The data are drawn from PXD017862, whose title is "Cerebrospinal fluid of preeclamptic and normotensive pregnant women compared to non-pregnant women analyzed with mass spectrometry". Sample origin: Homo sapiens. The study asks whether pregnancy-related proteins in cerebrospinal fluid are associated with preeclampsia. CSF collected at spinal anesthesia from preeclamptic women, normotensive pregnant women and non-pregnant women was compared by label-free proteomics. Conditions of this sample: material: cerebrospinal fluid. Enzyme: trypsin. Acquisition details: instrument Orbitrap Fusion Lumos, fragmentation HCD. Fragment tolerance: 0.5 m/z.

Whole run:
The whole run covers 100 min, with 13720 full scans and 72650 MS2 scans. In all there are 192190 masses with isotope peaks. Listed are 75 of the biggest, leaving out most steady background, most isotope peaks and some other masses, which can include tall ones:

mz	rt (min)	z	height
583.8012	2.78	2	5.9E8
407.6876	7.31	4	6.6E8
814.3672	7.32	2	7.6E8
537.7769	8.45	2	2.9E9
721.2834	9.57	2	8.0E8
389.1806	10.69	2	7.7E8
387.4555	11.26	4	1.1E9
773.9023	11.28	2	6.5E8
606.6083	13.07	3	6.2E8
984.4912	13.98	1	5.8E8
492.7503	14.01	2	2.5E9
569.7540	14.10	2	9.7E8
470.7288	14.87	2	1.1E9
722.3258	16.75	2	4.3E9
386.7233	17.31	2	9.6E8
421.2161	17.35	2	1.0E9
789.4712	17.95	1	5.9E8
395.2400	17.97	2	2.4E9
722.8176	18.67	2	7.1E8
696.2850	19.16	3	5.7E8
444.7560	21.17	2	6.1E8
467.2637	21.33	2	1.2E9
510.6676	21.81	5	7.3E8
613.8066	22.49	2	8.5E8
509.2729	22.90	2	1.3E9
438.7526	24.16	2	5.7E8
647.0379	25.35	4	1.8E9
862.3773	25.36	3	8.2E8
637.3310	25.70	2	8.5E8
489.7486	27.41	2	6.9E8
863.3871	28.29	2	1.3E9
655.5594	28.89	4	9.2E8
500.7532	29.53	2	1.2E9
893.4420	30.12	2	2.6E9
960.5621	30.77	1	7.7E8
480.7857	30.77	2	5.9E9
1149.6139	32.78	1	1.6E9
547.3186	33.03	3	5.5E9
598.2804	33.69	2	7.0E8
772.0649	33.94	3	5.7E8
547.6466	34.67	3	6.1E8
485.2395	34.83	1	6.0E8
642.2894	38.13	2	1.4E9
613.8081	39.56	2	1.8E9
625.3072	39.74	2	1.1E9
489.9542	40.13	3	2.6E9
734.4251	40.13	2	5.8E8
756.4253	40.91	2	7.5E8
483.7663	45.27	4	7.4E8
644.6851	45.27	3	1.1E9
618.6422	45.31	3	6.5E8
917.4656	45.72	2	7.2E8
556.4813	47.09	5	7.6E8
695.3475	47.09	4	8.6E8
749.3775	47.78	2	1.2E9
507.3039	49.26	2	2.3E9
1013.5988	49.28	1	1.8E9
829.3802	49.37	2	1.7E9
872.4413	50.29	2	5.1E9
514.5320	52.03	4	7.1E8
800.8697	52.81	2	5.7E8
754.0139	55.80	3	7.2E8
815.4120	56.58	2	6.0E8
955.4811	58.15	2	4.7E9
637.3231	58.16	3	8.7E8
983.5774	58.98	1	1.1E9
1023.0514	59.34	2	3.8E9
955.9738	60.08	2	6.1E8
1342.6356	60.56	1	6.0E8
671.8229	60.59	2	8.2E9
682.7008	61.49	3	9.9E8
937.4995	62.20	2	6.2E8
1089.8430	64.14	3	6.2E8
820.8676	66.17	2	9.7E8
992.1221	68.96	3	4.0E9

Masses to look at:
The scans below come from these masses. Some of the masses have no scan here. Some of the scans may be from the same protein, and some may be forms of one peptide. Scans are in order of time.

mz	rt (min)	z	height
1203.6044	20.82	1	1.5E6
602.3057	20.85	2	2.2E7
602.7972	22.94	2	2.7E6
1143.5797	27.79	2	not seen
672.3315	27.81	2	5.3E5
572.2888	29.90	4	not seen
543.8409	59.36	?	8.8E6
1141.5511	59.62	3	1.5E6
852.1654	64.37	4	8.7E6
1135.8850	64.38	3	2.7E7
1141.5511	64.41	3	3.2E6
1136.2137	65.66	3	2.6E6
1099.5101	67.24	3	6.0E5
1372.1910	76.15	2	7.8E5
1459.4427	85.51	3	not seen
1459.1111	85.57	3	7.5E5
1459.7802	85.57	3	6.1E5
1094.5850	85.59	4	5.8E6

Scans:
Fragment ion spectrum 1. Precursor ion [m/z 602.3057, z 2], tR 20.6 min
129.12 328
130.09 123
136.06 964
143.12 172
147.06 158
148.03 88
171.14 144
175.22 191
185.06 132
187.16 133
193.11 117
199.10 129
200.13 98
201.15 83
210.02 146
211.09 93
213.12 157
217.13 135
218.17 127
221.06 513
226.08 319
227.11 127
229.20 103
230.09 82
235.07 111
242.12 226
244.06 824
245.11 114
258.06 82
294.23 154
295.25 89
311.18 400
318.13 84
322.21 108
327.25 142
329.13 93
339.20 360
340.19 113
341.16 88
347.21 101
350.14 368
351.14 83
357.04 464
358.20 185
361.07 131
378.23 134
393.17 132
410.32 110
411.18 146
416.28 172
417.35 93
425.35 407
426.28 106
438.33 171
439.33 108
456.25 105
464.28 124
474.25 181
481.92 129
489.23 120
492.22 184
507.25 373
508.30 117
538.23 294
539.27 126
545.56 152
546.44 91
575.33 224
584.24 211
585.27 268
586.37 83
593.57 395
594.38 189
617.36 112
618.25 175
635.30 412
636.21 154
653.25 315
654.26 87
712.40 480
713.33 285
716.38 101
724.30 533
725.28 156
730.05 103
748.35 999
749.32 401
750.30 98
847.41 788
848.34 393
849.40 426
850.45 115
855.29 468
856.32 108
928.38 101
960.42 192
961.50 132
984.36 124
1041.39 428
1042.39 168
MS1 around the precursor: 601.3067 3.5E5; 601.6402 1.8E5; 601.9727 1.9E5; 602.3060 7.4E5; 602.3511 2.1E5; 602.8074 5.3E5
Ranked matches:
- ENIVIQC(+57.02)EAK | almost certain, 99%
Source protein: Neuronal cell adhesion molecule (NRCAM, Q92823)
Annotation: 129.12 (y1-H2O); 147.06 (y1); 218.17 (y2); 226.08 (b2-H2O); 244.06 (b2); 318.13 (y5++); 329.13 (a3 or y3-H2O); 339.20 (b3-H2O); 347.21 (y3); 357.04 (b3); 456.25 (b4); 489.23 (y4-H2O); 507.25 (y4); 508.30 (y4 13C); 593.57 (p-H2O++); 618.25 (y5-NH3); 635.30 (y5); 636.21 (y5 13C); 748.35 (y6); 749.32 (y6 13C); 847.41 (y7); 848.34 (y7 13C); 960.42 (y8); 961.50 (y8 13C)

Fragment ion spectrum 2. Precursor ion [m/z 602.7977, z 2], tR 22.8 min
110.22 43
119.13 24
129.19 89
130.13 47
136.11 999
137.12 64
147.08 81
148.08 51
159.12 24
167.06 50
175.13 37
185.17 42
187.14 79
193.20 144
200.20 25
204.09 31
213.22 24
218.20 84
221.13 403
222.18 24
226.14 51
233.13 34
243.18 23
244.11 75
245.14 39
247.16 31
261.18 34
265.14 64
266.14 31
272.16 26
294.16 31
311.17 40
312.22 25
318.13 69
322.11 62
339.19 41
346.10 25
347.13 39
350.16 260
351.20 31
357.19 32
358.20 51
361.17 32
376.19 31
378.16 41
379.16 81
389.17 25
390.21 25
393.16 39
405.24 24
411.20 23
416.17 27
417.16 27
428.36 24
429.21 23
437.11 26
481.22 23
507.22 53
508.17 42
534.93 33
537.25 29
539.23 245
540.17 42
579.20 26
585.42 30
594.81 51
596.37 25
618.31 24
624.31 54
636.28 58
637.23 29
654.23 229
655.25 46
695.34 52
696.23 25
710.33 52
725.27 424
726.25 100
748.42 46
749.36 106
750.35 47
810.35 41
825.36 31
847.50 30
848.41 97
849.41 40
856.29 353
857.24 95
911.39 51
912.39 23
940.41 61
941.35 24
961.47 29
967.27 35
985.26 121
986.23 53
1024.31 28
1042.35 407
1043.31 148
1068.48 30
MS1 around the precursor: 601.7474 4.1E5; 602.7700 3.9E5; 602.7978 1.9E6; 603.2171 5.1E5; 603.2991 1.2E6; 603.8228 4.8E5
Compared with scan 1, the neutral mass is about 0.98 Da heavier. Shared peaks include scan 1's b2, b3, y1, y2, y3 and y4.
Ranked matches:
- ENIVIQ(+0.98)C(+57.02)EAK | highly likely, 90%
Source protein: Neuronal cell adhesion molecule (NRCAM, Q92823)
Annotation: 129.19 (y1-H2O); 147.08 (y1); 218.20 (y2); 226.14 (b2-H2O); 244.11 (b2); 339.19 (b3-H2O); 347.13 (y3); 357.19 (b3); 507.22 (y4); 618.31 (y5-H2O); 636.28 (y5); 637.23 (y5 13C); 749.36 (y6); 750.35 (y6 13C); 848.41 (y7); 849.41 (y7 13C); 961.47 (y8)

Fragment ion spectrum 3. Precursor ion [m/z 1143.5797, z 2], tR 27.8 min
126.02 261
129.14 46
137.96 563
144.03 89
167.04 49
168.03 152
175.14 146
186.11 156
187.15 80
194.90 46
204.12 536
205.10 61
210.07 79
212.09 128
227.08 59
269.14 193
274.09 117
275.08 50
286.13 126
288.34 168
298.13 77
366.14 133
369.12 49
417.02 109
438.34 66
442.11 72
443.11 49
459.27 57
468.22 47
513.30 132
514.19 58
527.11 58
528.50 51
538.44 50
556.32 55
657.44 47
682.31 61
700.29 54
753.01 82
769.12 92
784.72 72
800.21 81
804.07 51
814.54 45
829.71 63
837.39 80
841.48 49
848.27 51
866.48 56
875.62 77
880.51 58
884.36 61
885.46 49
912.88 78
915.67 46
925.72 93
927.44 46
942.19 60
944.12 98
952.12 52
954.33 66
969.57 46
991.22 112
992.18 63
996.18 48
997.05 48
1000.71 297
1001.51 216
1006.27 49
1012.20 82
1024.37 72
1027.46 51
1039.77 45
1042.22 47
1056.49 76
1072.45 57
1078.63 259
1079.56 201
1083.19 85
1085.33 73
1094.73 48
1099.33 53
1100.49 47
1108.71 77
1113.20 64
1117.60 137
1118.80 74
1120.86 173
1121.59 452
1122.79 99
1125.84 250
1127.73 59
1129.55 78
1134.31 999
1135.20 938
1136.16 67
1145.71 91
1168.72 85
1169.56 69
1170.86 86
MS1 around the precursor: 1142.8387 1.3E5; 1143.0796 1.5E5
Ranked matches:
- ERPPTFLTPEGNASNKEELR with an M+1 precursor | almost certain, 99%
Source protein: Neuronal cell adhesion molecule (NRCAM, Q92823)
Annotation: 175.14 (y1); 269.14 (b2-NH3); 286.13 (b2); 288.34 (y2); 366.14 (b3-NH3); 657.44 (y5-NH3); 841.48 (b7); 875.62 (y7); 1000.71 (y18++); 1078.63 (y19++); 1117.60 (y10); 1118.80 (y10 13C); 1134.31 (p-H2O++); 1168.72 (b10); 1169.56 (b10 13C)

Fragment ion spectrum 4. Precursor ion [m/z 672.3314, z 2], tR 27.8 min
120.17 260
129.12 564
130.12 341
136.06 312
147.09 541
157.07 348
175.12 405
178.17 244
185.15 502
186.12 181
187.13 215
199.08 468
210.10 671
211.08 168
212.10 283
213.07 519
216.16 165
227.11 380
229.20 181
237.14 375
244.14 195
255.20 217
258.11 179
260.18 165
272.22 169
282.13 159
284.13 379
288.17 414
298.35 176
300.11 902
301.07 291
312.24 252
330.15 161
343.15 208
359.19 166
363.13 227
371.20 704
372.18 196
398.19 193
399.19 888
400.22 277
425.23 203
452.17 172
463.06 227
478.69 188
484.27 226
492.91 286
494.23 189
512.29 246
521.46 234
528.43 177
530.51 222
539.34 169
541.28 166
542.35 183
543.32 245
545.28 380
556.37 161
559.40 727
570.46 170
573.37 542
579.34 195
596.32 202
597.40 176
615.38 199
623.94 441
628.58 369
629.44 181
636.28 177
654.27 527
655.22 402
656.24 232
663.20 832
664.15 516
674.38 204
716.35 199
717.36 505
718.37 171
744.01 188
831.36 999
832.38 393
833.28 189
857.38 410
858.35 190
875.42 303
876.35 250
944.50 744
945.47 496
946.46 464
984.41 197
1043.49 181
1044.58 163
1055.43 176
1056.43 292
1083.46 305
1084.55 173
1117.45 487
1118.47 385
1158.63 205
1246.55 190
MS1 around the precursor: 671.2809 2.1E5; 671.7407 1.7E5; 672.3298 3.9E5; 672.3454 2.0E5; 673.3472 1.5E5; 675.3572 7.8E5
Ranked matches:
- PEGNASNKEELR | almost certain, 99%
Source protein: Neuronal cell adhesion molecule (NRCAM, Q92823)
Annotation: 157.07 (y1-H2O); 175.12 (y1); 199.08 (a2); 227.11 (b2); 284.13 (b3); 288.17 (y2); 398.19 (b4); 452.17 (b5-NH3); 556.37 (b6); 559.40 (y10++); 623.94 (y11++); 663.20 (p-H2O++); 674.38 (y5); 875.42 (y7); 946.46 (y8); 1043.49 (y9-NH3); 1056.43 (b10); 1117.45 (y10); 1118.47 (y10 13C); 1246.55 (y11)

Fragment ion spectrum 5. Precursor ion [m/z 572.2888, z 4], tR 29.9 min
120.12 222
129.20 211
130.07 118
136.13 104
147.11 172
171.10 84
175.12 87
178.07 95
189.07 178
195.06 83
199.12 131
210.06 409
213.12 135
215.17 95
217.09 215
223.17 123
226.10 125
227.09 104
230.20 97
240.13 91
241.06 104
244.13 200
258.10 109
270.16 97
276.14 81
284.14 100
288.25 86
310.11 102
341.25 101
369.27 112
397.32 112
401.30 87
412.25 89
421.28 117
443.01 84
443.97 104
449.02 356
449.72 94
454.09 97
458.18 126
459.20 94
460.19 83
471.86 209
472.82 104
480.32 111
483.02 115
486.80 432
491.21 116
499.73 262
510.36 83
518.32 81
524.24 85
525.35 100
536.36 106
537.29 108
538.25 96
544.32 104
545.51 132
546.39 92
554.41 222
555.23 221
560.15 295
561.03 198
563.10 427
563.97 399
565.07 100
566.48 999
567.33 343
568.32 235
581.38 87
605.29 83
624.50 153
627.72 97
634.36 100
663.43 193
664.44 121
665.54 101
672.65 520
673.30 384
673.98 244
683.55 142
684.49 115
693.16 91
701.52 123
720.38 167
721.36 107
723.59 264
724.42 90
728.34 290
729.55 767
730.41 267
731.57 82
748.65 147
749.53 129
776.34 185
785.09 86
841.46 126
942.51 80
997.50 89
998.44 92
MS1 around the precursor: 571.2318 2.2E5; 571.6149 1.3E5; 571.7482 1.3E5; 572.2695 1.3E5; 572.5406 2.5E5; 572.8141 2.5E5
Ranked matches:
- ERPPTFLTPEGN(+0.98)ASNKEELR | about even, 45%
- ERPPTFLTPEGNASN(+0.98)KEELR | about even, 45%
Source protein: Neuronal cell adhesion molecule (NRCAM, Q92823)
Annotation for the leading candidate: 120.12 (imm F); 175.12 (y1); 288.25 (y2); 449.02 (y12+++); 480.32 (b4); 581.38 (b5); 624.50 (y11++); 672.65 (y12++); 723.59 (y13++); 728.34 (b6); 841.46 (b7); 942.51 (b8)

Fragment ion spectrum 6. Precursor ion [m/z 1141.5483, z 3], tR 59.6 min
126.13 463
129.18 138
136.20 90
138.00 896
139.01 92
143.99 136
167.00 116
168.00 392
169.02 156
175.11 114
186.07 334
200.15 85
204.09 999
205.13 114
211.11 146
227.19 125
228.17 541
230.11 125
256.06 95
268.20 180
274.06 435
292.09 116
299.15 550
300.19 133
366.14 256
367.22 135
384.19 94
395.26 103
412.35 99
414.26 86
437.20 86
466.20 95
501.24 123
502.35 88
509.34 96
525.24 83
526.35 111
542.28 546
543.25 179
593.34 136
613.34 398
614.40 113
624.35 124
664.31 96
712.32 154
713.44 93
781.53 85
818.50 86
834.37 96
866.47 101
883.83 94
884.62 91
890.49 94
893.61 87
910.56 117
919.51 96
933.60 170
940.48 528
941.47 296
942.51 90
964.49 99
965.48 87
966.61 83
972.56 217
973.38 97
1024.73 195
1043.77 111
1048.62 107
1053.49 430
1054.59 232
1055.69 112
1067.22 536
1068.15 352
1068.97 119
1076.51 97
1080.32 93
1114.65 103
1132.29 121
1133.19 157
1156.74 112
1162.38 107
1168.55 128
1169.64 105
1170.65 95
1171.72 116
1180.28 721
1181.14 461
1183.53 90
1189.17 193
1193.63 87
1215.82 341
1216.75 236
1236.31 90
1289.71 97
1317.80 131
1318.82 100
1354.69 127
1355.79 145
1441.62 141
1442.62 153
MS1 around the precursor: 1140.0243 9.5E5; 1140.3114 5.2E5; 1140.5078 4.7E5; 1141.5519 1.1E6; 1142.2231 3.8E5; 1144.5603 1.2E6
Ranked matches:
- VQALNDM(+15.99)GFAPEPAVVMGHSGEDLPMVAPGNVR with an M+1 precursor | highly likely, 85%
- other | less likely, 15%
Source protein: Neuronal cell adhesion molecule (NRCAM, Q92823)
Annotation: 175.11 (y1); 200.15 (a2); 211.11 (b2-NH3); 228.17 (b2); 274.06 (y2); 299.15 (b3); 384.19 (a4); 412.35 (b4); 525.24 (y5-NH3); 526.35 (b5); 542.28 (y5); 543.25 (y5 13C); 613.34 (y6); 614.40 (y6 13C); 712.32 (y7); 713.44 (y7 13C); 818.50 (y16++); 883.83 (y17++); 933.60 (y18++); 940.48 (y9); 941.47 (y9 13C); 1053.49 (y10); 1054.59 (y10 13C); 1067.22 (y21++); 1168.55 (y11); 1169.64 (y11 13C); 1180.28 (y23++); 1215.82 (y24++); 1317.80 (y26++); 1354.69 (y13); 1355.79 (b26++); 1441.62 (y14); 1442.62 (y14 13C)

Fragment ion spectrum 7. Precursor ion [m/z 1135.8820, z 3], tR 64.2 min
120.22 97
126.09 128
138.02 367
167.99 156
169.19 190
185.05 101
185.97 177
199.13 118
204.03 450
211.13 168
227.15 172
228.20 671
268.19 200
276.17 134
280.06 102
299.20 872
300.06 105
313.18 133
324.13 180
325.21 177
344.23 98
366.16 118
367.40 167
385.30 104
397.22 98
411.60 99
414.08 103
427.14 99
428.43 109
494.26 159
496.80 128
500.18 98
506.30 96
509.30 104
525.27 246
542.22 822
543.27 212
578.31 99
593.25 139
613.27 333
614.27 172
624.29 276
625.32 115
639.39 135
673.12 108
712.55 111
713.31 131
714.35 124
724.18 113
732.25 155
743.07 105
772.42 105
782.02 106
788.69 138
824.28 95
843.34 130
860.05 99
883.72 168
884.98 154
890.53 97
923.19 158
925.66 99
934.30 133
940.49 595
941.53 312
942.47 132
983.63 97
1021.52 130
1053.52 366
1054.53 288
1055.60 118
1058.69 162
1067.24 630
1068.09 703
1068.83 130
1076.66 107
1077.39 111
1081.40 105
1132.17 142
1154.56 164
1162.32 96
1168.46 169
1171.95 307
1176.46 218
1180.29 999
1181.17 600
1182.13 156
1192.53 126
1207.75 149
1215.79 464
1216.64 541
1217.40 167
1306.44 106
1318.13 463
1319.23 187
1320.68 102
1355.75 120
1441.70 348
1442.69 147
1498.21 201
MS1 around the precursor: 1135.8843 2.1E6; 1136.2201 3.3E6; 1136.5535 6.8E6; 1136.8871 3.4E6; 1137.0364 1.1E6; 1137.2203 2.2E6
Ranked matches:
- VQALNDMGFAPEPAVVMGHSGEDLPMVAPGNVR | almost certain, 99%
Source protein: Neuronal cell adhesion molecule (NRCAM, Q92823)
Annotation: 120.22 (imm F); 211.13 (b2-NH3); 228.20 (b2); 299.20 (b3); 509.30 (b5-NH3); 525.27 (y5-NH3); 542.22 (y5); 543.27 (y5 13C); 613.27 (y6); 614.27 (y6 13C); 624.29 (b6-NH3); 625.32 (b6-NH3 13C); 772.42 (b7); 843.34 (y8); 940.49 (y9); 941.53 (y9 13C); 1053.52 (y10); 1054.53 (y10 13C); 1067.24 (y21++); 1180.29 (y23++); 1215.79 (y24++); 1318.13 (y26++); 1441.70 (y14 or b14)

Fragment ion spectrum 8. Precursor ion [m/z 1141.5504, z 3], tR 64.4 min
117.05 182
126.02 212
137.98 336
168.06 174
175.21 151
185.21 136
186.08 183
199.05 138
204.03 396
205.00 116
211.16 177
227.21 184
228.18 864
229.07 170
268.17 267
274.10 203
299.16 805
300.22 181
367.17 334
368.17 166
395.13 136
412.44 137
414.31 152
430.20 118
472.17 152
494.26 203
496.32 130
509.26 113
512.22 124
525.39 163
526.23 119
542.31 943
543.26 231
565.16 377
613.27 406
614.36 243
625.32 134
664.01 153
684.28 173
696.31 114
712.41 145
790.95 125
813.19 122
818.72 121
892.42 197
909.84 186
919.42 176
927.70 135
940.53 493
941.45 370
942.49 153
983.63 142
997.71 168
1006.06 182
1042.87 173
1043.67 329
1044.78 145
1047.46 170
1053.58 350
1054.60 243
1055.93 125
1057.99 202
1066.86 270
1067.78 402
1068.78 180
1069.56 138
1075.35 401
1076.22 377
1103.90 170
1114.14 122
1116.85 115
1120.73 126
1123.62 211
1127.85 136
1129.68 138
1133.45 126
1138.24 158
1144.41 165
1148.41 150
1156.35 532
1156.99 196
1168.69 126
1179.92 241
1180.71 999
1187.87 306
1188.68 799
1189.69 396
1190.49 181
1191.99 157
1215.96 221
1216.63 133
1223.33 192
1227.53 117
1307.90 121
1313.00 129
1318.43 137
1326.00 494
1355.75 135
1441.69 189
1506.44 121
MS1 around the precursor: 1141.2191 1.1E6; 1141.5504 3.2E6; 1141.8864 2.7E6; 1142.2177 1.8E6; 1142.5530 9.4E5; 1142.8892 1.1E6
Ranked matches:
- VQALNDM(+15.99)GFAPEPAVVMGHSGEDLPMVAPGNVR with an M+1 precursor | more likely than not, 65%
- VQALNDMGFAPEPAVVM(+15.99)GHSGEDLPMVAPGN(+0.98)VR | less likely, 10%
- other | less likely, 25%
Source protein: Neuronal cell adhesion molecule (NRCAM, Q92823), if the peptide is right
Annotation for the leading candidate: 175.21 (y1); 228.18 (b2); 274.10 (y2); 299.16 (b3); 509.26 (b5-NH3); 542.31 (y5); 543.26 (y5 13C); 613.27 (y6); 712.41 (y7); 818.72 (y16++); 940.53 (y9); 941.45 (y9 13C); 1053.58 (y10); 1054.60 (y10 13C); 1127.85 (b22++); 1168.69 (y11); 1355.75 (b26++); 1441.69 (y14)

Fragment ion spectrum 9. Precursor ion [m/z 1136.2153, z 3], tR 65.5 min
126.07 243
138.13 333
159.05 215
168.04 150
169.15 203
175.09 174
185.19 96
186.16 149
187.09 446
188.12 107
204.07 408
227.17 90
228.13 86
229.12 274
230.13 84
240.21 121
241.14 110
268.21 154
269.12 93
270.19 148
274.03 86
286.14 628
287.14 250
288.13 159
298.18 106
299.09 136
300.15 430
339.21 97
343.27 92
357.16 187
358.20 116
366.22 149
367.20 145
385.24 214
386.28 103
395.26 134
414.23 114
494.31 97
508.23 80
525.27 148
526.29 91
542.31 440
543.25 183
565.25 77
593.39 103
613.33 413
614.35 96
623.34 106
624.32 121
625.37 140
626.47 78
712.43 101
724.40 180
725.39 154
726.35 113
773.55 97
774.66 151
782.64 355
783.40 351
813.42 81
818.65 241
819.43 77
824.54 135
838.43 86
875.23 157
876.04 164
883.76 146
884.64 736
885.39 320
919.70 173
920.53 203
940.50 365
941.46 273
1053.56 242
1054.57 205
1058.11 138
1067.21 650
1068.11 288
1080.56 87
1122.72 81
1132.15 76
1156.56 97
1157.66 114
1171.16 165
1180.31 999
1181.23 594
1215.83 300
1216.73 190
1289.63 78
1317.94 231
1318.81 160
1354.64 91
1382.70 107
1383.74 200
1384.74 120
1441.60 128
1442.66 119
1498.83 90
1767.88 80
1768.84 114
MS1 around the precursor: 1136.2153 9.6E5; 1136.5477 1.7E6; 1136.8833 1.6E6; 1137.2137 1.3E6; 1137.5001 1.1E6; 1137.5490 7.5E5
Ranked matches:
- VQ(+0.98)ALNDMGFAPEPAVVMGHSGEDLPMVAPGNVR | about even, 45%
- VQALNDMGFAPEPAVVMGHSGEDLPMVAPGNVR with an M+1 precursor | less likely, 15%
- other | about even, 40%
Source protein: Neuronal cell adhesion molecule (NRCAM, Q92823), if the peptide is right
Annotation for the leading candidate: 175.09 (y1); 229.12 (b2); 300.15 (b3); 385.24 (a4); 395.26 (b4-H2O); 525.27 (y5-NH3); 542.31 (y5); 543.25 (y5 13C); 613.33 (y6); 624.32 (b6-H2O); 712.43 (y7); 818.65 (y16++); 940.50 (y9); 941.46 (y9 13C); 1053.56 (y10); 1054.57 (y10 13C); 1067.21 (y21++); 1122.72 (y22-H2O++); 1180.31 (y23++); 1215.83 (y24++); 1289.63 (y25++); 1317.94 (y26++); 1354.64 (y13); 1441.60 (y14)

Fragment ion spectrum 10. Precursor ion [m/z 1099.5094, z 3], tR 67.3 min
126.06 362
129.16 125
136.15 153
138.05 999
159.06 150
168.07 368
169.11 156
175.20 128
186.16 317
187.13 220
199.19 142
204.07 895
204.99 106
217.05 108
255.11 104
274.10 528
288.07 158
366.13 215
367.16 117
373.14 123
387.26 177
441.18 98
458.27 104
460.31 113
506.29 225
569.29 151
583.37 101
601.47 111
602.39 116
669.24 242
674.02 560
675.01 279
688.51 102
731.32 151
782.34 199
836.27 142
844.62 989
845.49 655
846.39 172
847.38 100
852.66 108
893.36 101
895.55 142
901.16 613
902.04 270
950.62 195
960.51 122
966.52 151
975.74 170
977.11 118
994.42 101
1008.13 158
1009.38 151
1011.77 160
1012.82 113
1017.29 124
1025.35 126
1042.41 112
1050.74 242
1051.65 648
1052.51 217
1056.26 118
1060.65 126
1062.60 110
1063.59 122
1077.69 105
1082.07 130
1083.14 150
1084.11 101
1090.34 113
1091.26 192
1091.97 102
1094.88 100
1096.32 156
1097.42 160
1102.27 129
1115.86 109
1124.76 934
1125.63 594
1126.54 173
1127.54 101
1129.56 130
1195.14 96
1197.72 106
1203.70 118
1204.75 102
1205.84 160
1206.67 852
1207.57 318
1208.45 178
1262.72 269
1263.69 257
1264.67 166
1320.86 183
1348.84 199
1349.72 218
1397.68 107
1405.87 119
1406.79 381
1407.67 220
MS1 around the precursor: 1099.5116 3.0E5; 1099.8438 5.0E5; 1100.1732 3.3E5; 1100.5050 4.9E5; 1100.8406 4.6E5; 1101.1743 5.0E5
Ranked matches:
- VSQGLN(+0.98)GDLYFSN(+0.98)VLPEDTREDYIC(+57.02)YAR | about even, 50%
- VSQ(+0.98)GLNGDLYFSN(+0.98)VLPEDTREDYIC(+57.02)YAR | less likely, 30%
- VSQ(+0.98)GLN(+0.98)GDLYFSNVLPEDTREDYIC(+57.02)YAR | less likely, 15%
Source protein: Neuronal cell adhesion molecule (NRCAM, Q92823)
Annotation for the leading candidate: 136.15 (imm Y); 159.06 (a2); 175.20 (y1); 569.29 (y4); 674.02 (y10++); 844.62 (y13++); 901.16 (y14++); 950.62 (y15++); 960.51 (y7); 1008.13 (y16++); 1051.65 (y17++); 1124.76 (y18++); 1206.67 (y19++); 1320.86 (y21++); 1397.68 (b13); 1406.79 (y23++)

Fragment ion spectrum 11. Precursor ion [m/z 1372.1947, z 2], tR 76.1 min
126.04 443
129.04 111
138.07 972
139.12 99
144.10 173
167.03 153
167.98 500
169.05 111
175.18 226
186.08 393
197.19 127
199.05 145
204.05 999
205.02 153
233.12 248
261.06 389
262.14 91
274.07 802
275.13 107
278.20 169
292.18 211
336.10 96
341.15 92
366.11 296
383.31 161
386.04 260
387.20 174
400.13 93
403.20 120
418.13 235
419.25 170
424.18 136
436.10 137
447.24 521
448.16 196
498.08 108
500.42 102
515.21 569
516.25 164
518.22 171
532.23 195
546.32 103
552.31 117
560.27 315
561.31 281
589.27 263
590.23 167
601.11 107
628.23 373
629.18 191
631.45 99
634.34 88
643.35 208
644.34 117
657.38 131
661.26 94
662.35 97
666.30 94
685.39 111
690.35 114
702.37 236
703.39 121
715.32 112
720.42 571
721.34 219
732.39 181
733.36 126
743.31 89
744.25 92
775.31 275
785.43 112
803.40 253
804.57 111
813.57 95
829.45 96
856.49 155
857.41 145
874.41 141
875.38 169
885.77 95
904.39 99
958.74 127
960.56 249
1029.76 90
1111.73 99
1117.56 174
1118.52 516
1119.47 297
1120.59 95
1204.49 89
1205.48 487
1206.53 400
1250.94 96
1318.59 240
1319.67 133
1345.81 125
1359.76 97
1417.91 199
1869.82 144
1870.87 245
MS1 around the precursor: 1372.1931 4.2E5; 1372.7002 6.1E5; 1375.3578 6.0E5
Ranked matches: unassigned

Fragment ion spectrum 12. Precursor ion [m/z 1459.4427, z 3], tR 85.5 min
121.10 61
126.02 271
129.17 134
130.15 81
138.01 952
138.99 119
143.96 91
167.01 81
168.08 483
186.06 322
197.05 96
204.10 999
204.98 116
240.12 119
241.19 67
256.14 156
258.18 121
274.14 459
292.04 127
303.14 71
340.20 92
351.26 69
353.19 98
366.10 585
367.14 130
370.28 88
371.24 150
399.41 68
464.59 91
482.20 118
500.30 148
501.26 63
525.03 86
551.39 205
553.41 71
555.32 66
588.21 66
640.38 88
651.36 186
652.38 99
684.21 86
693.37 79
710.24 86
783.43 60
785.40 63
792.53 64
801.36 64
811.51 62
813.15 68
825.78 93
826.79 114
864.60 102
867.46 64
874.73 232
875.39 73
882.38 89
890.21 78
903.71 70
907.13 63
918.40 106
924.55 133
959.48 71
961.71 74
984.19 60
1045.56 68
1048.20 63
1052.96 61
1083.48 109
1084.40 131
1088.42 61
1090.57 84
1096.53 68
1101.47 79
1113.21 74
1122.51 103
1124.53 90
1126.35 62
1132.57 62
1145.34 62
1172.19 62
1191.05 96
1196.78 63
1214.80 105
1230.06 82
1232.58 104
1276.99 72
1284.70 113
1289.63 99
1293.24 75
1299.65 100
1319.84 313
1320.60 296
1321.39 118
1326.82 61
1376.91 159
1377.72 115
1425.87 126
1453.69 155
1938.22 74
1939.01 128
Ranked matches:
- EKLEPITLQSGQSLVLPC(+57.02)RPPIGLPPPIIFWMDNSFQR with an M+2 precursor | highly likely, 85%
- EKLEPITLQSGQ(+0.98)SLVLPC(+57.02)RPPIGLPPPIIFWMDNSFQR with an M+1 precursor | less likely, 10%
Source protein: Neuronal cell adhesion molecule (NRCAM, Q92823)
Annotation for the leading candidate: 186.06 (b3++); 240.12 (b2-H2O); 258.18 (b2); 303.14 (y2); 353.19 (b3-H2O); 371.24 (b3); 482.20 (b4-H2O); 500.30 (b4); 501.26 (b4 13C); 651.36 (y5); 652.38 (y5 13C); 693.37 (b6-NH3); 811.51 (b7); 924.55 (b8); 959.48 (y16++); 1083.48 (y8); 1113.21 (y19++); 1124.53 (b20++); 1191.05 (y20++); 1196.78 (b11); 1319.84 (y22++); 1425.87 (y24++); 1938.22 (y34++)

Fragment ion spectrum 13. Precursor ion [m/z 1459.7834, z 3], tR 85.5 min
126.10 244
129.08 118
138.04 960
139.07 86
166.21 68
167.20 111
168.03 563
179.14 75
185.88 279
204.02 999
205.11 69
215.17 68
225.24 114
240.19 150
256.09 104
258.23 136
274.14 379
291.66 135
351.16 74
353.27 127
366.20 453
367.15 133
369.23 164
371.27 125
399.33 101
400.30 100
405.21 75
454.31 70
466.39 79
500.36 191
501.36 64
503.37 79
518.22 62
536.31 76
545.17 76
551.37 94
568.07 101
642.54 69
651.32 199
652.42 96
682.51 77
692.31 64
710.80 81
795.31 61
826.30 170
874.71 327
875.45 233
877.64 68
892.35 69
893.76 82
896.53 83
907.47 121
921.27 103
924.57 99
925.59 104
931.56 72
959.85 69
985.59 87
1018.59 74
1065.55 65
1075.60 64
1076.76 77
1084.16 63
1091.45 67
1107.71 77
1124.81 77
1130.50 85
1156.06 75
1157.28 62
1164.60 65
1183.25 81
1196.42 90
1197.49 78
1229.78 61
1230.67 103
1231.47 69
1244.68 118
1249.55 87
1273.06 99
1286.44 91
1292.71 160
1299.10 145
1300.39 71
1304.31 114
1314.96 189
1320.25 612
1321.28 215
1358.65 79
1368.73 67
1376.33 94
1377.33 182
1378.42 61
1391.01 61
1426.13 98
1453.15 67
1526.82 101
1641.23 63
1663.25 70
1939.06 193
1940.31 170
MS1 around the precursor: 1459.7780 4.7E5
Ranked matches:
- EKLEPITLQSGQSLVLPC(+57.02)RPPIGLPPPIIFWMDN(+0.98)SFQR with an M+2 precursor | about even, 50%
- EKLEPITLQSGQSLVLPC(+57.02)RPPIGLPPPIIFWMDNSFQR with an M+3 precursor | less likely, 20%
- EKLEPITLQSGQSLVLPC(+57.02)RPPIGLPPPIIFWMDNSFQ(+0.98)R with an M+2 precursor | less likely, 15%
- other | less likely, 15%
Source protein: Neuronal cell adhesion molecule (NRCAM, Q92823)
Annotation for the leading candidate: 240.19 (b2-H2O); 258.23 (b2); 353.27 (b3-H2O); 371.27 (b3); 500.36 (b4); 501.36 (b4 13C); 682.51 (a6); 692.31 (b6-H2O); 874.71 (y22-H2O+++ or y14++); 896.53 (a8); 907.47 (b8-NH3); 924.57 (b8); 931.56 (y15++); 1075.60 (b19++); 1196.42 (b11); 1197.49 (b11 13C); 1292.71 (y34+++); 1320.25 (y22++); 1426.13 (y24++); 1453.15 (p-H2O+++)

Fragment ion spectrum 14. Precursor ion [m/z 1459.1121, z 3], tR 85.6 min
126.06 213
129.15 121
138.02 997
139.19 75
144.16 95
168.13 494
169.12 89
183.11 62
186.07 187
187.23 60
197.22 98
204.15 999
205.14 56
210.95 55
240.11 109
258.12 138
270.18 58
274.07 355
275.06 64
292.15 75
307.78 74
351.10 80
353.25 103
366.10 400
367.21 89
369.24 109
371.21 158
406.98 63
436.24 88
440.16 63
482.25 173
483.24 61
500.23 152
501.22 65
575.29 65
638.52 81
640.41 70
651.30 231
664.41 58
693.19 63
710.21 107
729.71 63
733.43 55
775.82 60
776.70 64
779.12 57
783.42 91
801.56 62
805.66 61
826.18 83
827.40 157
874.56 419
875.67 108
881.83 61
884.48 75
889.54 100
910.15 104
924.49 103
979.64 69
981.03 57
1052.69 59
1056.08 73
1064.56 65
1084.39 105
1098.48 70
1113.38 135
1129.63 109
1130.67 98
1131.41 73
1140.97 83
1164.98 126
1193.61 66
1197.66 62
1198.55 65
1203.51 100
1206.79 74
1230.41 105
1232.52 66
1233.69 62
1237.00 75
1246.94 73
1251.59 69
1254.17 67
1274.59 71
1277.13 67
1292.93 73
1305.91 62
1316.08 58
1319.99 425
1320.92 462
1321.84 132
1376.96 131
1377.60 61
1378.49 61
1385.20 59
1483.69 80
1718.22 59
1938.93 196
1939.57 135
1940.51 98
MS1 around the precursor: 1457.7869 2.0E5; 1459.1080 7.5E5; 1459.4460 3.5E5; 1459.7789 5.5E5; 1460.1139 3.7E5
Ranked matches:
- EKLEPITLQSGQSLVLPC(+57.02)RPPIGLPPPIIFWMDNSFQR with an M+1 precursor | more likely than not, 70%
- other | less likely, 30%
Source protein: Neuronal cell adhesion molecule (NRCAM, Q92823), if the peptide is right
Annotation: 186.07 (b3++); 240.11 (b2-H2O); 258.12 (b2); 353.25 (b3-H2O); 371.21 (b3); 482.25 (b4-H2O); 500.23 (b4); 501.22 (b4 13C); 651.30 (y5); 710.21 (b6); 783.42 (a7); 826.18 (y13++); 874.56 (y14++); 924.49 (b8); 1052.69 (b9); 1064.56 (y18++); 1113.38 (y19++); 1230.41 (y9); 1319.99 (y22++)

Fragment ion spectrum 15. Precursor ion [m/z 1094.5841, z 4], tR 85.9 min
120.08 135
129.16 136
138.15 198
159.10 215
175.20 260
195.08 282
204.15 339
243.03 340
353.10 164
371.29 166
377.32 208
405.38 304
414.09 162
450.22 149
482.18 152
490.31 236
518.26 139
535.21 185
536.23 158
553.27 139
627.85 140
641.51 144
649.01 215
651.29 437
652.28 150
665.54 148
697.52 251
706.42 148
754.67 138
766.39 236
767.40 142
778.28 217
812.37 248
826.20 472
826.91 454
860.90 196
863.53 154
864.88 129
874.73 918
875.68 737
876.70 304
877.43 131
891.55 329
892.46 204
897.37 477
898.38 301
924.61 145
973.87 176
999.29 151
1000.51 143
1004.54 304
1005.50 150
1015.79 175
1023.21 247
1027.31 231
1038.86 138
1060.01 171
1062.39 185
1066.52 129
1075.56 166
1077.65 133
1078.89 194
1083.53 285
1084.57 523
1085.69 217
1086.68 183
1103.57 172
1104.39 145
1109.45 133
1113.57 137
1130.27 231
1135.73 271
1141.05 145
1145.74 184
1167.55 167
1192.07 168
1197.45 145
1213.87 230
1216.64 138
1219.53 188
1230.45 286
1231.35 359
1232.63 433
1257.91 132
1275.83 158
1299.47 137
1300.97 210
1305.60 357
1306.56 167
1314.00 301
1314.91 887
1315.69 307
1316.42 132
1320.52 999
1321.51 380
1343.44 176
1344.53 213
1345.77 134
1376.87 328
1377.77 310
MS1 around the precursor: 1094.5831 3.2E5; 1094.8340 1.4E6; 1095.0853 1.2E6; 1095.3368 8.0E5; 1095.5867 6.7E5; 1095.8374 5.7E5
Ranked matches:
- EKLEPITLQSGQSLVLPC(+57.02)R(+0.98)PPIGLPPPIIFWMDNSFQR | less likely, 30%
- EKLEPITLQSGQSLVLPC(+57.02)RPPIGLPPPIIFWMDN(+0.98)SFQR | less likely, 20%
- EKLEPITLQSGQSLVLPC(+57.02)RPPIGLPPPIIFWMDNSFQR with an M+1 precursor | less likely, 15%
- EKLEPITLQSGQSLVLPC(+57.02)RPPIGLPPPIIFWMDNSFQ(+0.98)R | less likely, 10%
- other | less likely, 25%
Source protein: Neuronal cell adhesion molecule (NRCAM, Q92823), if the peptide is right
Annotation for the leading candidate: 120.08 (imm F); 159.10 (imm W); 175.20 (y1); 353.10 (b3-H2O); 371.29 (b3); 450.22 (y3); 482.18 (b4-H2O); 651.29 (y5); 652.28 (y5 13C); 706.42 (b13++); 766.39 (y6); 767.40 (y6 13C); 826.20 (y13++); 897.37 (y7); 898.38 (y7 13C); 924.61 (b8); 1083.53 (y8); 1192.07 (y20++); 1230.45 (y9); 1314.91 (b24++); 1320.52 (y22++); 1343.44 (y10); 1376.87 (y23++)

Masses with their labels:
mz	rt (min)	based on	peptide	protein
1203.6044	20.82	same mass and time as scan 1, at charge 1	ENIVIQC(+57.02)EAK	NRCAM
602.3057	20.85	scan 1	ENIVIQC(+57.02)EAK	NRCAM
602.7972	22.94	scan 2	ENIVIQ(+0.98)C(+57.02)EAK	NRCAM
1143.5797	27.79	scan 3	ERPPTFLTPEGNASNKEELR with an M+1 precursor	NRCAM
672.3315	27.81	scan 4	PEGNASNKEELR	NRCAM
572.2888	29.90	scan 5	ERPPTFLTPEGN(+0.98)ASNKEELR (site uncertain)	NRCAM
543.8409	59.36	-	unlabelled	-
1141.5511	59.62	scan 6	VQALNDM(+15.99)GFAPEPAVVMGHSGEDLPMVAPGNVR with an M+1 precursor	NRCAM
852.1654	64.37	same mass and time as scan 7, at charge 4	VQALNDMGFAPEPAVVMGHSGEDLPMVAPGNVR	NRCAM
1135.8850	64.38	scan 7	VQALNDMGFAPEPAVVMGHSGEDLPMVAPGNVR	NRCAM
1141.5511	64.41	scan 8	VQALNDM(+15.99)GFAPEPAVVMGHSGEDLPMVAPGNVR with an M+1 precursor (uncertain)	NRCAM, if the peptide is right
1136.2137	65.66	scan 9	VQ(+0.98)ALNDMGFAPEPAVVMGHSGEDLPMVAPGNVR (only a guess)	NRCAM, if the peptide is right
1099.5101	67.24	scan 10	VSQGLN(+0.98)GDLYFSN(+0.98)VLPEDTREDYIC(+57.02)YAR (site uncertain)	NRCAM
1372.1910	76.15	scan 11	unlabelled	-
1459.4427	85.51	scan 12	EKLEPITLQSGQSLVLPC(+57.02)RPPIGLPPPIIFWMDNSFQR with an M+2 precursor	NRCAM
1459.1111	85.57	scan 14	EKLEPITLQSGQSLVLPC(+57.02)RPPIGLPPPIIFWMDNSFQR with an M+1 precursor (uncertain)	NRCAM, if the peptide is right
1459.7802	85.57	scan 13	EKLEPITLQSGQSLVLPC(+57.02)RPPIGLPPPIIFWMDN(+0.98)SFQR with an M+2 precursor (uncertain)	NRCAM
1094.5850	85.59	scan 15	EKLEPITLQSGQSLVLPC(+57.02)R(+0.98)PPIGLPPPIIFWMDNSFQR (only a guess)	NRCAM, if the peptide is right

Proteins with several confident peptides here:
- Scans 1, 2, 3, 4, 5, 6, 7, 10, 12 and 13: 6 peptides of Neuronal cell adhesion molecule (NRCAM, Q92823). These scans cover residues 62-71, 150-187, 194-221, 265-284 and 821-853 of its 1304 residues. Scans 8, 9, 14 and 15 may belong here too.